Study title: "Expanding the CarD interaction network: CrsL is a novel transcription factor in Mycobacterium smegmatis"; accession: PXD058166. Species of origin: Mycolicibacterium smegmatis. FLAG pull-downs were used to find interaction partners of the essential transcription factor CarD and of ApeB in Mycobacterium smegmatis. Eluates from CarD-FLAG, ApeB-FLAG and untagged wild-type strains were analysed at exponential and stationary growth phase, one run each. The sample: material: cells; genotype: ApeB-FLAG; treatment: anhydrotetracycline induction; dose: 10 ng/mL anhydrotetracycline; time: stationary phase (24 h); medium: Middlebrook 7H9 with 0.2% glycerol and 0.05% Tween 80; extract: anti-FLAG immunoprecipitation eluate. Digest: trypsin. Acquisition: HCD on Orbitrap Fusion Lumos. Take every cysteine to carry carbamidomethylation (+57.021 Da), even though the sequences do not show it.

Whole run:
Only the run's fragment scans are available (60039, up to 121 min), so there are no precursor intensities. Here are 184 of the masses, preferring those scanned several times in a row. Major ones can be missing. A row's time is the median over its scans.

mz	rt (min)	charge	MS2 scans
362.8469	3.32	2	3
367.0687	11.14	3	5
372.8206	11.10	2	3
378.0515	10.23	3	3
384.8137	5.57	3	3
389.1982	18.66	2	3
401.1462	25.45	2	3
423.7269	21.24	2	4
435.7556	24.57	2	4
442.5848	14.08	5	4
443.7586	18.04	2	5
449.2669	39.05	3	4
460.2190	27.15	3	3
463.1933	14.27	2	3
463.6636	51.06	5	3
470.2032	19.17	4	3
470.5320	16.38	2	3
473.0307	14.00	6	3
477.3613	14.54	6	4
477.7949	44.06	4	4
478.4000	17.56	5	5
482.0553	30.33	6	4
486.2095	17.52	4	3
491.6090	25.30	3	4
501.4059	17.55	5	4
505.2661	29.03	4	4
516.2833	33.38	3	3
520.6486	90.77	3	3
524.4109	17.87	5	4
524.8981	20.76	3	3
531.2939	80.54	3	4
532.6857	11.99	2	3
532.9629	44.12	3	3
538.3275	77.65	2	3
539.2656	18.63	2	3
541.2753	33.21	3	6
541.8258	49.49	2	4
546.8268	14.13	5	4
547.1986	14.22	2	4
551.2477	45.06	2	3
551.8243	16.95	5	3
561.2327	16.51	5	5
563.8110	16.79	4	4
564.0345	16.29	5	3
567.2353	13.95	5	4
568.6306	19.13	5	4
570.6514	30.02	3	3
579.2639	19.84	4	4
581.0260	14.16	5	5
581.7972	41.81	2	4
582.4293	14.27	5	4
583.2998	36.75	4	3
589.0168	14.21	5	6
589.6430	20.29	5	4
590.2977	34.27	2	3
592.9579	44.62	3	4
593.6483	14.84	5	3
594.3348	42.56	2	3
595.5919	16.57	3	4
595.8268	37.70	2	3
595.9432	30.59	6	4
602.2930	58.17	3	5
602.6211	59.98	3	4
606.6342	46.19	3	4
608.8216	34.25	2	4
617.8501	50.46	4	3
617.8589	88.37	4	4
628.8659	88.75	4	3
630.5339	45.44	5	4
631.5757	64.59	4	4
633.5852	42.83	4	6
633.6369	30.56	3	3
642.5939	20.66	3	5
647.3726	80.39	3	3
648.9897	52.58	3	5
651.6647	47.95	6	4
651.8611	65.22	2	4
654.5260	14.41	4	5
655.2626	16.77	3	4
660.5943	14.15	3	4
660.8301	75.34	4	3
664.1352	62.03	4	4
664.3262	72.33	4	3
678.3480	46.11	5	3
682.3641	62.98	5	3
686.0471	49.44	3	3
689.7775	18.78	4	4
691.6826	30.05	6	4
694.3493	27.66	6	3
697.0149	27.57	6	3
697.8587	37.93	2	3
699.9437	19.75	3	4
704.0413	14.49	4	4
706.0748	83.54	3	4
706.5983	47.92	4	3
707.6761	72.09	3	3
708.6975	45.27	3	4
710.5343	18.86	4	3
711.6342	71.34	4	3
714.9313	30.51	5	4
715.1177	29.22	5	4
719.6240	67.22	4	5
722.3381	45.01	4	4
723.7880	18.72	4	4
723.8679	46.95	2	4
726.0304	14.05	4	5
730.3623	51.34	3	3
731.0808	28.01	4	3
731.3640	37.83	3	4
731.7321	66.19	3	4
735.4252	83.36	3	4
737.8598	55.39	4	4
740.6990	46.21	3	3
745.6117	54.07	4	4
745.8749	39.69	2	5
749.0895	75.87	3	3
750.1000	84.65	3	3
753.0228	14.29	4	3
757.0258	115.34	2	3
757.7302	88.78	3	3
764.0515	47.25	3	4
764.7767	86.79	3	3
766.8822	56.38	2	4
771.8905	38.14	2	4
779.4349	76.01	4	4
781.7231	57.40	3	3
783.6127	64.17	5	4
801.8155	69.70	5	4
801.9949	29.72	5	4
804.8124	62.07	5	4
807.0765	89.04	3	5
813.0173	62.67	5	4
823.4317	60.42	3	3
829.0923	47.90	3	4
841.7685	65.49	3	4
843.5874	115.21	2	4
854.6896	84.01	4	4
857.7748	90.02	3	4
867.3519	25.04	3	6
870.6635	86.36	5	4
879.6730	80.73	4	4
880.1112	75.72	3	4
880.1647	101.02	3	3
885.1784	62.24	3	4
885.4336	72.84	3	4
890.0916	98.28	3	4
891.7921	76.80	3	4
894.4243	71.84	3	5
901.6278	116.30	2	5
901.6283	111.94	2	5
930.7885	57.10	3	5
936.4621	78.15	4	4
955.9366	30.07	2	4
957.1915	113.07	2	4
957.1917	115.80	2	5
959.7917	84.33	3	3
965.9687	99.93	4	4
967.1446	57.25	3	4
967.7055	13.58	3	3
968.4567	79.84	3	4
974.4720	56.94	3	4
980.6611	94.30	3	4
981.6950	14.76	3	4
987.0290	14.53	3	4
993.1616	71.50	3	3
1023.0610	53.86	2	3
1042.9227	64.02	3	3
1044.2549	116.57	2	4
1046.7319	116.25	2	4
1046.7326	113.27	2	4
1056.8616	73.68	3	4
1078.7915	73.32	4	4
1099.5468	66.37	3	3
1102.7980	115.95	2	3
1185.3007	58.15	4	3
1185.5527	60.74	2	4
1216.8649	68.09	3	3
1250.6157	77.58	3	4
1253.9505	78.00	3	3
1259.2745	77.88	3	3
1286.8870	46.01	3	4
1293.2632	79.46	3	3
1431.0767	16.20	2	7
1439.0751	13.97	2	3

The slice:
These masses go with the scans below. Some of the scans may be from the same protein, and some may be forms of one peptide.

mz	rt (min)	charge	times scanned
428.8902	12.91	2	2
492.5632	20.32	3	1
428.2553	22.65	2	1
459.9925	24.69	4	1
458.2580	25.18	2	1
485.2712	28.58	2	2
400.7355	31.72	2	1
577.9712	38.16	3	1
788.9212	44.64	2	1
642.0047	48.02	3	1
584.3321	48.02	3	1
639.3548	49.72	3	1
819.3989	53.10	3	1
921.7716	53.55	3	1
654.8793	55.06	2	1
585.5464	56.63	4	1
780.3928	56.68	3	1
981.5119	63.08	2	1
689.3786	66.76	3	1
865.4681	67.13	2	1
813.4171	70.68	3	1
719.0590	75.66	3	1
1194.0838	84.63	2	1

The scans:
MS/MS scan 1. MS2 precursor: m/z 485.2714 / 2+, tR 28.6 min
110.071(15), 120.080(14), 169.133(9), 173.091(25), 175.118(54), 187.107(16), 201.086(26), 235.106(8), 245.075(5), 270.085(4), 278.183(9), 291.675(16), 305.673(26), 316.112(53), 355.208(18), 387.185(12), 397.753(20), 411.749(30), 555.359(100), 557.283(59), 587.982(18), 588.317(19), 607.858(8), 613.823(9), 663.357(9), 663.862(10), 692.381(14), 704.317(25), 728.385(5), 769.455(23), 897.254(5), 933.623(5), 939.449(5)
Marked peaks:
* 173.091 = a2
* 175.118 = y1
* 201.086 = b2
* 245.075 = int(ED)
* 278.183 = y5^2
* 316.112 = b3
* 555.359 = y5
* 769.455 = y7
Proposed peptide: AEDVPVLAR (60%)
Protein: 1,3-propanediol dehydrogenase (MSMEG_6239, A0R5M0), if the peptide is right

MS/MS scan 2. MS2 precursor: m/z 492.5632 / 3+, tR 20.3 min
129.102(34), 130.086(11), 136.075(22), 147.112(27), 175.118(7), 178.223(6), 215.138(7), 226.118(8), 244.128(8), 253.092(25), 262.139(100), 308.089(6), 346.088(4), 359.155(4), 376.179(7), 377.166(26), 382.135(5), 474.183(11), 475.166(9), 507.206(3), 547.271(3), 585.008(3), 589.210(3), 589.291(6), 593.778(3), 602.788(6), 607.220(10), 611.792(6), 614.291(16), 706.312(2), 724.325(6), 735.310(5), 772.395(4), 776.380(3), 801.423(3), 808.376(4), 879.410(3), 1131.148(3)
Marked peaks:
* 136.075 = Y immonium
* 175.118 = y1
* 253.092 = b2
* 376.179 = y5^2
* 382.135 = b3
* 547.271 = y9^2
* 602.788 = y10-18^2
* 611.792 = y10^2
* 614.291 = y4
* 706.312 = b7-18
* 724.325 = b7
* 808.376 = y6
* 879.410 = y7
Proposed peptide: DHEITAGHEFYR with an M+1 precursor (99%)
Protein: 1,3-propanediol dehydrogenase (MSMEG_6239, A0R5M0)

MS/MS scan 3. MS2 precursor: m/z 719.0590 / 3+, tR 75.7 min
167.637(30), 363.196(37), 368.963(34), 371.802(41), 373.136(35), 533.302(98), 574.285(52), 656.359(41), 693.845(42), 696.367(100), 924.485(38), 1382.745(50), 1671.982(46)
Marked peaks:
* 363.196 = y3
* 533.302 = y5
* 574.285 = int(PFTLD)
* 656.359 = b7-18
* 696.367 = y6
* 924.485 = y8
* 1382.745 = y12
Proposed peptide: TTSLVTAVPFTLDLYGITSR (90%)
Protein: ABC-type amino acid transport system, permease component (MSMEG_3236, A0QXB1)

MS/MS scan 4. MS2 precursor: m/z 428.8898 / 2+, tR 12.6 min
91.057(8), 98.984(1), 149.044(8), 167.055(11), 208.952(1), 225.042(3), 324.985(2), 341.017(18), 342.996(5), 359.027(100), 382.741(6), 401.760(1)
Marked peaks: no assignments
Proposed peptide: none found

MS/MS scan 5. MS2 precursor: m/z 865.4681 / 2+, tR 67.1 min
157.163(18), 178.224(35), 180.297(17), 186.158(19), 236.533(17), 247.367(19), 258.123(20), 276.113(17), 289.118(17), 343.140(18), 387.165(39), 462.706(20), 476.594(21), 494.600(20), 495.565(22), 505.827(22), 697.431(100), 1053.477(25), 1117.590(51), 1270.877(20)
Marked peaks:
* 258.123 = b2
* 387.165 = b3
* 697.431 = y7
* 1117.590 = y11
Proposed peptide: WAELIFTGDPGLAIAR (90%)
Protein: Nitrilotriacetate monooxygenase component A (MSMEG_6641, A0R6R2)

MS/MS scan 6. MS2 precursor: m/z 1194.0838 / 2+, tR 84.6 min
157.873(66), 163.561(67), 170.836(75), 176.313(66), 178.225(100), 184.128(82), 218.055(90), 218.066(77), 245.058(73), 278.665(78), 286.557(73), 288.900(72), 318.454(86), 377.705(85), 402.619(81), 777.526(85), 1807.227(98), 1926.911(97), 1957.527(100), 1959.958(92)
Marked peaks: no assignments
Proposed peptide: unknown

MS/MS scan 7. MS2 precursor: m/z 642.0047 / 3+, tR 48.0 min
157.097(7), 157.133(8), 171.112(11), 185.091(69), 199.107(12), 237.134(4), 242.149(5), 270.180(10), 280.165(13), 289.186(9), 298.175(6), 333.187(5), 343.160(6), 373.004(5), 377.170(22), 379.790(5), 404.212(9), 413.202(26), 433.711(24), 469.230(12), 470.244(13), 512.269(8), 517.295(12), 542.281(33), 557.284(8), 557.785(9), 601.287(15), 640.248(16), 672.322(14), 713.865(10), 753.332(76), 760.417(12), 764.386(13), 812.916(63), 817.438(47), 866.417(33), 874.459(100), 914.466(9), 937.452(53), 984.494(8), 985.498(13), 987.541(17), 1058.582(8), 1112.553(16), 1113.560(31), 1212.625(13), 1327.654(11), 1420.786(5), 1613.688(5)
Marked peaks:
* 171.112 = int(LG)
* 242.149 = int(ALG)
* 289.186 = y3
* 377.170 = b7^2
* 404.212 = y4
* 433.711 = b8^2
* 469.230 = b9^2
* 517.295 = y5
* 640.248 = b6
* 753.332 = b7
* 760.417 = y8
* 817.438 = y9
* 866.417 = b8
* 874.459 = y10
* 937.452 = b9
* 987.541 = y11
* 1058.582 = y12
Proposed peptide: AHGCDVLIALGGGSVIDAAK (99%)
Protein: 1,3-propanediol dehydrogenase (MSMEG_6239, A0R5M0)

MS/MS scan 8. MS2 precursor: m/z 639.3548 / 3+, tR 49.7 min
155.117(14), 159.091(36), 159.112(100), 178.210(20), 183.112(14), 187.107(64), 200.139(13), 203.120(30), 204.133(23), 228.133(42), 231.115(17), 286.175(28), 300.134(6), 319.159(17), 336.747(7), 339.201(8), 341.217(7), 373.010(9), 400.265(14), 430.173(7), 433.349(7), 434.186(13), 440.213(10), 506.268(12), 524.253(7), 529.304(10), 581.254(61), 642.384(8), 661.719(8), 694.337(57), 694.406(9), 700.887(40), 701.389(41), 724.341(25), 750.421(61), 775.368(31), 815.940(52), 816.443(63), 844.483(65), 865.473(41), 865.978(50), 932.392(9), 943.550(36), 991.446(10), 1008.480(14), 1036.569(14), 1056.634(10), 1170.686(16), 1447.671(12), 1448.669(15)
Marked peaks:
* 159.112 = a2
* 187.107 = b2
* 203.120 = int(VM-28)
* 231.115 = int(VM)
* 286.175 = b3
* 400.265 = y3
* 529.304 = y4
* 642.384 = y5
* 700.887 = y12^2
* 701.389 = y12^2 13C
* 750.421 = y13^2
* 815.940 = y14^2
* 816.443 = y14^2 13C
* 844.483 = y7
* 865.473 = y15^2
* 865.978 = y15^2 13C
* 943.550 = y8
* 1056.634 = y9
* 1170.686 = y10
Proposed peptide: SVVMVTENLVTTIERPK (99%)
Protein: 1,3-propanediol dehydrogenase (MSMEG_6239, A0R5M0)
Probably co-isolated: INIKPQVDQWIFDDGK (3+, m/z 639.34): y2 204.133, b2 228.133, y3 319.159, b3 341.217, y4 434.186, y5 581.254, y6 694.337, b9 1036.569, y12 1447.671

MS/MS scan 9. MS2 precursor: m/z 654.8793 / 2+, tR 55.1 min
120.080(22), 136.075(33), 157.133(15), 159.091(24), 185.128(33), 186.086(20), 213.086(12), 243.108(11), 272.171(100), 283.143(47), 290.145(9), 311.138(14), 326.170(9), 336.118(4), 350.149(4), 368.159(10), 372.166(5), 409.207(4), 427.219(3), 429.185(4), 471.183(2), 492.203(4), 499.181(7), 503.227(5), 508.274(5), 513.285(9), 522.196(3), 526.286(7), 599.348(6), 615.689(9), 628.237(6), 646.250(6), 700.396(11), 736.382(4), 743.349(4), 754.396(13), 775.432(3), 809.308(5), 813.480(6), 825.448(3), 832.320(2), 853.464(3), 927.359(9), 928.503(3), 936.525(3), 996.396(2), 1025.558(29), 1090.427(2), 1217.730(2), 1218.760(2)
Marked peaks:
* 157.133 = a2
* 185.128 = b2
* 272.171 = y2
* 326.170 = int(PDL)
* 427.219 = int(PDLT)
* 513.285 = y9^2
* 526.286 = int(PDLTV)
* 599.348 = y5
* 700.396 = y6
* 813.480 = y7
* 928.503 = y8
* 1025.558 = y9
Proposed peptide: ALVPDLTVIDPR (99%)
Protein: 1,3-propanediol dehydrogenase (MSMEG_6239, A0R5M0)

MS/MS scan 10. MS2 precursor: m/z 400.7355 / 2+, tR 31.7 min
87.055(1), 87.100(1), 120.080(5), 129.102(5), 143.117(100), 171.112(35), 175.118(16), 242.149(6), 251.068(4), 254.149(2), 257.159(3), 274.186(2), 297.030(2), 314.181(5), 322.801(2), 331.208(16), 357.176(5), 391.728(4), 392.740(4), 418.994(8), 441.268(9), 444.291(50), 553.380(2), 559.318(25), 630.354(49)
Marked peaks:
* 143.117 = a2
* 171.112 = b2
* 175.118 = y1
* 242.149 = b3
* 257.159 = y2-17
* 274.186 = y2
* 314.181 = y3-17
* 331.208 = y3
* 357.176 = b4
* 391.728 = precursor-18^2
* 444.291 = y4
* 559.318 = y5
* 630.354 = y6
Proposed peptide: GLADLGVR (99%)
Protein: 1,3-propanediol dehydrogenase (MSMEG_6239, A0R5M0)

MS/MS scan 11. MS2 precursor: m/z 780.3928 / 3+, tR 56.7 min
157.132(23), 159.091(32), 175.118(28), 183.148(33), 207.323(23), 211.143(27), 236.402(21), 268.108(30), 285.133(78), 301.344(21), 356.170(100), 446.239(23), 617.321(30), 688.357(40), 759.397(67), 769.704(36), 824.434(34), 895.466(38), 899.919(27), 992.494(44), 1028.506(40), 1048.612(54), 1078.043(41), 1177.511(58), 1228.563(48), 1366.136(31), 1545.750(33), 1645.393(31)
Marked peaks:
* 175.118 = y1
* 285.133 = b2
* 356.170 = b3
* 824.434 = y8
* 895.466 = y9
* 992.494 = y19^2
* 1228.563 = y12
* 1545.750 = y15
Proposed peptide: FHAPEIVFGIDSMAEAAHAAVR (90%)
Protein: 1,3-propanediol dehydrogenase (MSMEG_6239, A0R5M0)

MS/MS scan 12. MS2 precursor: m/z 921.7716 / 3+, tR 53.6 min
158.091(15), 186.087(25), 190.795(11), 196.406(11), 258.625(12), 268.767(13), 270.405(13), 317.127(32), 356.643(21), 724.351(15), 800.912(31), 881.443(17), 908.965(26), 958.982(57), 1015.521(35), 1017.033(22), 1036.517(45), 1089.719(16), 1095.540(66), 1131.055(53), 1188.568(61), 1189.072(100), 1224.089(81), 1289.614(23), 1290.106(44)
Marked peaks:
* 158.091 = a2
* 186.087 = b2
* 317.127 = b3
* 800.912 = y14^2
* 958.982 = y17^2
* 1015.521 = y18^2
* 1036.517 = y9
* 1095.540 = y19^2
* 1131.055 = y20^2
* 1188.568 = y21^2
* 1189.072 = y21^2 13C
* 1224.089 = y22^2
* 1289.614 = y23^2
* 1290.106 = y23^2 13C
Proposed peptide: NAMADACITTNPRPVDEAGLCALFR (90%)
Protein: 1,3-propanediol dehydrogenase (MSMEG_6239, A0R5M0)

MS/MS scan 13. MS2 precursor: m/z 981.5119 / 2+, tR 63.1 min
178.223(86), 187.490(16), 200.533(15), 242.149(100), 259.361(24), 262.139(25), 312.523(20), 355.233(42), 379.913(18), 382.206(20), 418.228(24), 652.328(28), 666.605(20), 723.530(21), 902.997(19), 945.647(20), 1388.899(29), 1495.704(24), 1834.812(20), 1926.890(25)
Marked peaks:
* 242.149 = b3
* 262.139 = y2
* 355.233 = b4
* 418.228 = y4
* 652.328 = y6
Proposed peptide: GIAILSANGGDILDYAGVDK (90%)
Protein: 1,3-propanediol dehydrogenase (MSMEG_6239, A0R5M0)

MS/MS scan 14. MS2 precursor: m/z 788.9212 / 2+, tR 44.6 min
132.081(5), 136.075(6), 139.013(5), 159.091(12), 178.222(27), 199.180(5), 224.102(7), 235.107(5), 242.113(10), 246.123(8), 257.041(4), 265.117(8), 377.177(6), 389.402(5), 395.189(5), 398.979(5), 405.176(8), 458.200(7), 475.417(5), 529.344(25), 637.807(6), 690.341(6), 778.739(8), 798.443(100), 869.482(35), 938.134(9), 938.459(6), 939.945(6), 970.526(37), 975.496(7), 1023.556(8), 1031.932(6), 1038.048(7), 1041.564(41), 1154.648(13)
Marked peaks:
* 136.075 = Y immonium
* 242.113 = b3-18
* 265.117 = int(TY)
* 405.176 = b4-18
* 529.344 = y5
* 690.341 = b7-18
* 798.443 = y8
* 869.482 = y9
* 970.526 = y10
* 1023.556 = y11-18
* 1041.564 = y11
* 1154.648 = y12
Proposed peptide: GTTYLATAPGDLGLAR (90%)
Protein: Cyclopropane fatty-acyl-phospholipid synthase (MSMEI_6119, I7FML1)

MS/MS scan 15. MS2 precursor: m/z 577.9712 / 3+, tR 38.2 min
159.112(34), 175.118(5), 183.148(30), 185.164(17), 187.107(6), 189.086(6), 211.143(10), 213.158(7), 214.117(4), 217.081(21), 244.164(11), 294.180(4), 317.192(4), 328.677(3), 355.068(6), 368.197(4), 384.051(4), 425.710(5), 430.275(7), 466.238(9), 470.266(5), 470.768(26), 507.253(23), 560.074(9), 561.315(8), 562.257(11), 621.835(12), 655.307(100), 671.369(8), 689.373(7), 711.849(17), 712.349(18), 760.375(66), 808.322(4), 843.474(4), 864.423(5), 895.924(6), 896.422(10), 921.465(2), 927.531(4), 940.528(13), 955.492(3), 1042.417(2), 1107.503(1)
Marked peaks:
* 159.112 = int(SV-28)
* 175.118 = y1
* 183.148 = int(LP-28)
* 185.164 = a2
* 187.107 = int(SV)
* 211.143 = int(LP)
* 213.158 = b2
* 368.197 = y5^2
* 425.710 = y6^2
* 507.253 = y13^3
* 562.257 = y9^2
* 655.307 = y11^2
* 711.849 = y12^2
* 712.349 = y12^2 13C
* 760.375 = y13^2
Proposed peptide: VLPISVSADDEFRQR (99%)
Protein: non-specific serine/threonine protein kinase (MSMEI_5361, I7G7W9)

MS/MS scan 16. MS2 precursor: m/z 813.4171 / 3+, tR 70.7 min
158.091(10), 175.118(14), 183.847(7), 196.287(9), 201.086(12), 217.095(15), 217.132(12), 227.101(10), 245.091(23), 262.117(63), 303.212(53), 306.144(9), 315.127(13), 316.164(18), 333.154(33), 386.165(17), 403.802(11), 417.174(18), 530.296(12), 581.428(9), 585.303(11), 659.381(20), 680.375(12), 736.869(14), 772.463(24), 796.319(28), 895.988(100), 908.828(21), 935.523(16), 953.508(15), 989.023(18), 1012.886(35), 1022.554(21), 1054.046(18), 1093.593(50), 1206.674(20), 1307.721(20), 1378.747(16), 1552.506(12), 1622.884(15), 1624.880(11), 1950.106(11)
Marked peaks:
* 158.091 = y1-17
* 175.118 = y1
* 201.086 = int(AE)
* 245.091 = b2-17
* 262.117 = b2
* 303.212 = y2
* 315.127 = int(NAE)
* 316.164 = int(APF)
* 333.154 = b3
* 386.165 = int(NAEA)
* 530.296 = int(PFATI)
* 585.303 = int(PAPFAT)
* 659.381 = y6
* 772.463 = y7
* 895.988 = y17^2
* 935.523 = y8
* 953.508 = y18^2
* 989.023 = y19^2
* 1022.554 = y9
* 1093.593 = y10
* 1206.674 = y11
* 1307.721 = y12
* 1378.747 = y13
* 1622.884 = y15
Proposed peptide: FNAEADPAPFATIASYLGIADKR (99%)
Protein: 1,3-propanediol dehydrogenase (MSMEG_6239, A0R5M0)

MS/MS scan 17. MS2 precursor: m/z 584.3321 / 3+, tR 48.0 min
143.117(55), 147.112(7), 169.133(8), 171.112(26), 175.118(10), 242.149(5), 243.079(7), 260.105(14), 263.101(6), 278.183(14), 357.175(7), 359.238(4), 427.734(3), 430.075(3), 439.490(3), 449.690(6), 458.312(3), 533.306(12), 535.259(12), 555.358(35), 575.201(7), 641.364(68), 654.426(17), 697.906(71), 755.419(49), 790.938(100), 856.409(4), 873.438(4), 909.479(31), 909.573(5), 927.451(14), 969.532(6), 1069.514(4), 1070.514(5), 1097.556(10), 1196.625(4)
Compared with scan 10, this peptide measures about 950.52 Da heavier. Recurring here: that scan's b2, b3, b4 and y1.
Marked peaks:
* 143.117 = a2
* 171.112 = b2
* 175.118 = y1
* 242.149 = b3
* 278.183 = y5^2
* 357.175 = b4
* 359.238 = y3
* 555.358 = y5
* 641.364 = y12^2
* 654.426 = y6
* 697.906 = y13^2
* 755.419 = y14^2
* 790.938 = y15^2
* 969.532 = y9
* 1097.556 = b11
* 1196.625 = b12
Proposed peptide: GLADLGVRAEDVPVLAR (99%)
Protein: 1,3-propanediol dehydrogenase (MSMEG_6239, A0R5M0)

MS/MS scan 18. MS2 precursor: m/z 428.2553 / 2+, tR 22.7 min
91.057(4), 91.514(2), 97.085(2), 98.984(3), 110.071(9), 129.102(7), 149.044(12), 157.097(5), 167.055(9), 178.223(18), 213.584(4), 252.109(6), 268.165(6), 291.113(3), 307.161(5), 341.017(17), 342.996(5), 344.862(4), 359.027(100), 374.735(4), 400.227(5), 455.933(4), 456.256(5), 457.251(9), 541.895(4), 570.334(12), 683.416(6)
Marked peaks:
* 268.165 = b3-18
* 457.251 = y4
* 570.334 = y5
* 683.416 = y6
Proposed peptide: ATLLQGPR (90%)
Protein: Nitrilotriacetate monooxygenase component A (MSMEG_6641, A0R6R2)

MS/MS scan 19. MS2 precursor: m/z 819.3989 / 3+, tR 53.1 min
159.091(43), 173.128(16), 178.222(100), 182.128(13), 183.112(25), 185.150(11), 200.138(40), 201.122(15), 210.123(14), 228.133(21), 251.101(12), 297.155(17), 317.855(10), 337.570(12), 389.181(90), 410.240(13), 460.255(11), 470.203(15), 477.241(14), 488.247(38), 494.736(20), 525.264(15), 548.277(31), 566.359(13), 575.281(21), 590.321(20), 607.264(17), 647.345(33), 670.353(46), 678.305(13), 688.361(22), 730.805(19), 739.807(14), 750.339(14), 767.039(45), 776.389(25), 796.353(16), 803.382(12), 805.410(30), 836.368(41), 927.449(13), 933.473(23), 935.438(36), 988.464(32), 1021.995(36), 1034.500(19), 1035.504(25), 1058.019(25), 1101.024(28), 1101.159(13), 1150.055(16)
Marked peaks:
* 228.133 = a3
* 477.241 = y5
* 494.736 = y10^2
* 590.321 = y6
* 776.389 = y8
* 988.464 = y10
* 1021.995 = y19^2
* 1101.024 = y21^2
Proposed peptide: SAPSAGGFIDRYVFPDGELTGSGR (90%)
Protein: Cyclopropane fatty-acyl-phospholipid synthase (MSMEI_6119, I7FML1)

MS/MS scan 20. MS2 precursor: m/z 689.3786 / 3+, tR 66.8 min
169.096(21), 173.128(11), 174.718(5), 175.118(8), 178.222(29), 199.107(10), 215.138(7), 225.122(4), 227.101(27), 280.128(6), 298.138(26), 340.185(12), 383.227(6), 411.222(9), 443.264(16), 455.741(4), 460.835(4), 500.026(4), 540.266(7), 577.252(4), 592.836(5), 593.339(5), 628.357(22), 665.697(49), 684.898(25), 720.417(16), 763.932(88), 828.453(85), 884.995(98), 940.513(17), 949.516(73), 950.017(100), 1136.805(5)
Marked peaks:
* 169.096 = b2
* 175.118 = y1
* 199.107 = int(PE-28)
* 227.101 = int(PE)
* 280.128 = b3-18
* 298.138 = b3
* 340.185 = int(PEL)
* 383.227 = a4
* 411.222 = b4
* 443.264 = y7^2
* 540.266 = b5
* 592.836 = y10^2
* 593.339 = y10^2 13C
* 628.357 = y11^2
* 665.697 = y18^3
* 684.898 = y12^2
* 720.417 = y13^2
* 763.932 = y14^2
* 828.453 = y15^2
* 884.995 = y16^2
* 940.513 = y17-18^2
* 949.516 = y17^2
* 950.017 = y17^2 13C
Proposed peptide: APELESALALADRLQELAR (99%)
Protein: 1,3-propanediol dehydrogenase (MSMEG_6239, A0R5M0)

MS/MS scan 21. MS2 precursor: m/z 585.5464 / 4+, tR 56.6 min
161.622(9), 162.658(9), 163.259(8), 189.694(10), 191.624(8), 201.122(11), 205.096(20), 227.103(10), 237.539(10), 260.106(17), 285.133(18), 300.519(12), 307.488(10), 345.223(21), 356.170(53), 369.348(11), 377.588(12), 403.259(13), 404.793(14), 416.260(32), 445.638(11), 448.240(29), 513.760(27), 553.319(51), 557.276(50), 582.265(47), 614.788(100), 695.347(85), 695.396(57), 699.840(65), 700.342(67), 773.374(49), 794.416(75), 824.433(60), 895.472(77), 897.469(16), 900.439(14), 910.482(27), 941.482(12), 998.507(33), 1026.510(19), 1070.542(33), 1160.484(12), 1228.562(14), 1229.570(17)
The same neutral mass as scan 11, at another charge and at about the same time. Shared peaks include scan 11's b2, b3, y8, y9 and y12.
Marked peaks:
* 205.096 = int(FG)
* 227.103 = int(PE)
* 285.133 = b2
* 345.223 = y3
* 356.170 = b3
* 416.260 = y4
* 448.240 = y9^2
* 513.760 = y10^2
* 553.319 = y5
* 557.276 = y11^2
* 582.265 = b5
* 614.788 = y12^2
* 695.347 = b6
* 695.396 = y7
* 699.840 = y14^2
* 700.342 = y14^2 13C
* 773.374 = y15^2
* 794.416 = b7
* 824.433 = y8
* 895.472 = y9
* 941.482 = b8
* 998.507 = b9
* 1026.510 = y10
* 1228.562 = y12
* 1229.570 = y12 13C
Proposed peptide: FHAPEIVFGIDSMAEAAHAAVR (99%)
Protein: 1,3-propanediol dehydrogenase (MSMEG_6239, A0R5M0)

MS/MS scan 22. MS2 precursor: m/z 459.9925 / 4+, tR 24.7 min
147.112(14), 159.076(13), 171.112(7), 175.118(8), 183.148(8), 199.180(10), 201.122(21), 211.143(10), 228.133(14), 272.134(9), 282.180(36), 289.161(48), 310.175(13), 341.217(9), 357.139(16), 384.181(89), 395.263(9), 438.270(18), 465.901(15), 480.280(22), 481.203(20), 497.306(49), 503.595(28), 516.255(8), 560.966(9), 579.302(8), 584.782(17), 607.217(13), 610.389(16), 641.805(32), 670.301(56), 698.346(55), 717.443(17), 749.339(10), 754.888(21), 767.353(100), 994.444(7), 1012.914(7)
Marked peaks:
* 159.076 = b2
* 175.118 = y1
* 228.133 = int(GGL)
* 272.134 = y2-17
* 289.161 = y2
* 341.217 = int(LLN)
* 465.901 = y11^3
* 503.595 = y12^3
* 516.255 = y8^2
* 579.302 = y15^3
* 584.782 = y9^2
* 641.805 = y10^2
* 698.346 = y11^2
* 754.888 = y12^2
Proposed peptide: TGGLLLNHCITRPDNR (99%)
Protein: Cyclopropane fatty-acyl-phospholipid synthase (MSMEI_6119, I7FML1)
Probably co-isolated: SKPLALPGSDTYK (3+, m/z 459.58): y1 147.112, y2 310.175, b5 497.306, b6 610.389, y6 670.301, y7 767.353

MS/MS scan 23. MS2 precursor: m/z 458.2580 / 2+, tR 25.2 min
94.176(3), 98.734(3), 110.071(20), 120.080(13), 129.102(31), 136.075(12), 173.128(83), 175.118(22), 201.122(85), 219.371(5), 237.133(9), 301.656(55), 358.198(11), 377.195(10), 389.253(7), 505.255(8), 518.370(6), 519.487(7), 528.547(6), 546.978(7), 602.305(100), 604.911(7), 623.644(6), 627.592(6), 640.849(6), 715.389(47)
Marked peaks:
* 173.128 = a2
* 175.118 = y1
* 201.122 = b2
* 301.656 = y5^2
* 358.198 = y6^2
* 377.195 = y3
* 505.255 = y4
* 602.305 = y5
* 715.389 = y6
Proposed peptide: TVLPQAMR (90%)
Protein: ABC-type amino acid transport system, permease component (MSMEG_3236, A0QXB1)

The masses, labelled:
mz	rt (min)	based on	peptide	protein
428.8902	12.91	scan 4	unlabelled	-
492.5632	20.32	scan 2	DHEITAGHEFYR with an M+1 precursor	1,3-propanediol dehydrogenase (A0R5M0)
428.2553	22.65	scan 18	ATLLQGPR	Nitrilotriacetate monooxygenase component A (A0R6R2)
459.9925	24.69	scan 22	TGGLLLNHCITRPDNR	Cyclopropane fatty-acyl-phospholipid synthase (I7FML1)
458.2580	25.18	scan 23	TVLPQAMR	ABC-type amino acid transport system, permease component (A0QXB1)
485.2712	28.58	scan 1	AEDVPVLAR (uncertain)	1,3-propanediol dehydrogenase (A0R5M0), if the peptide is right
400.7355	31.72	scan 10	GLADLGVR	1,3-propanediol dehydrogenase (A0R5M0)
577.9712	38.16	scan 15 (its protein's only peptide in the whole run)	VLPISVSADDEFRQR	non-specific serine/threonine protein kinase (I7G7W9) (rests on one peptide)
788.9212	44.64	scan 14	GTTYLATAPGDLGLAR	Cyclopropane fatty-acyl-phospholipid synthase (I7FML1)
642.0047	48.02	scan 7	AHGCDVLIALGGGSVIDAAK	1,3-propanediol dehydrogenase (A0R5M0)
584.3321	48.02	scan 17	GLADLGVRAEDVPVLAR	1,3-propanediol dehydrogenase (A0R5M0)
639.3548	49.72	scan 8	SVVMVTENLVTTIERPK	1,3-propanediol dehydrogenase (A0R5M0)
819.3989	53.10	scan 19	SAPSAGGFIDRYVFPDGELTGSGR	Cyclopropane fatty-acyl-phospholipid synthase (I7FML1)
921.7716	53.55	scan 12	NAMADACITTNPRPVDEAGLCALFR	1,3-propanediol dehydrogenase (A0R5M0)
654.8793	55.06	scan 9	ALVPDLTVIDPR	1,3-propanediol dehydrogenase (A0R5M0)
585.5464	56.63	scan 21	FHAPEIVFGIDSMAEAAHAAVR	1,3-propanediol dehydrogenase (A0R5M0)
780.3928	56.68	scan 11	FHAPEIVFGIDSMAEAAHAAVR	1,3-propanediol dehydrogenase (A0R5M0)
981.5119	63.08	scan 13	GIAILSANGGDILDYAGVDK	1,3-propanediol dehydrogenase (A0R5M0)
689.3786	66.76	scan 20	APELESALALADRLQELAR	1,3-propanediol dehydrogenase (A0R5M0)
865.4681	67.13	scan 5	WAELIFTGDPGLAIAR	Nitrilotriacetate monooxygenase component A (A0R6R2)
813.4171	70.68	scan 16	FNAEADPAPFATIASYLGIADKR	1,3-propanediol dehydrogenase (A0R5M0)
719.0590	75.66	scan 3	TTSLVTAVPFTLDLYGITSR	ABC-type amino acid transport system, permease component (A0QXB1)
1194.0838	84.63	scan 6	unlabelled	-

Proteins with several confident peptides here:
- Scans 2, 7, 8, 9, 10, 11, 12, 13, 16, 17, 20 and 21: 11 peptides of 1,3-propanediol dehydrogenase (MSMEG_6239, A0R5M0). These scans cover residues 23-44, 90-141, 183-194, 235-251, 307-348 and 355-396 of its 399 residues. Scan 1 may belong here too.
- Scans 3 and 23: 2 peptides of ABC-type amino acid transport system, permease component (MSMEG_3236, A0QXB1). These scans cover residues 203-210 and 226-245 of its 310 residues.
- Scans 5 and 18: 2 peptides of Nitrilotriacetate monooxygenase component A (MSMEG_6641, A0R6R2). These scans cover residues 242-257 and 369-376 of its 453 residues.
- Scans 14, 19 and 22: 3 peptides of Cyclopropane fatty-acyl-phospholipid synthase (MSMEI_6119, I7FML1). These scans cover residues 58-73 and 303-342 of its 437 residues.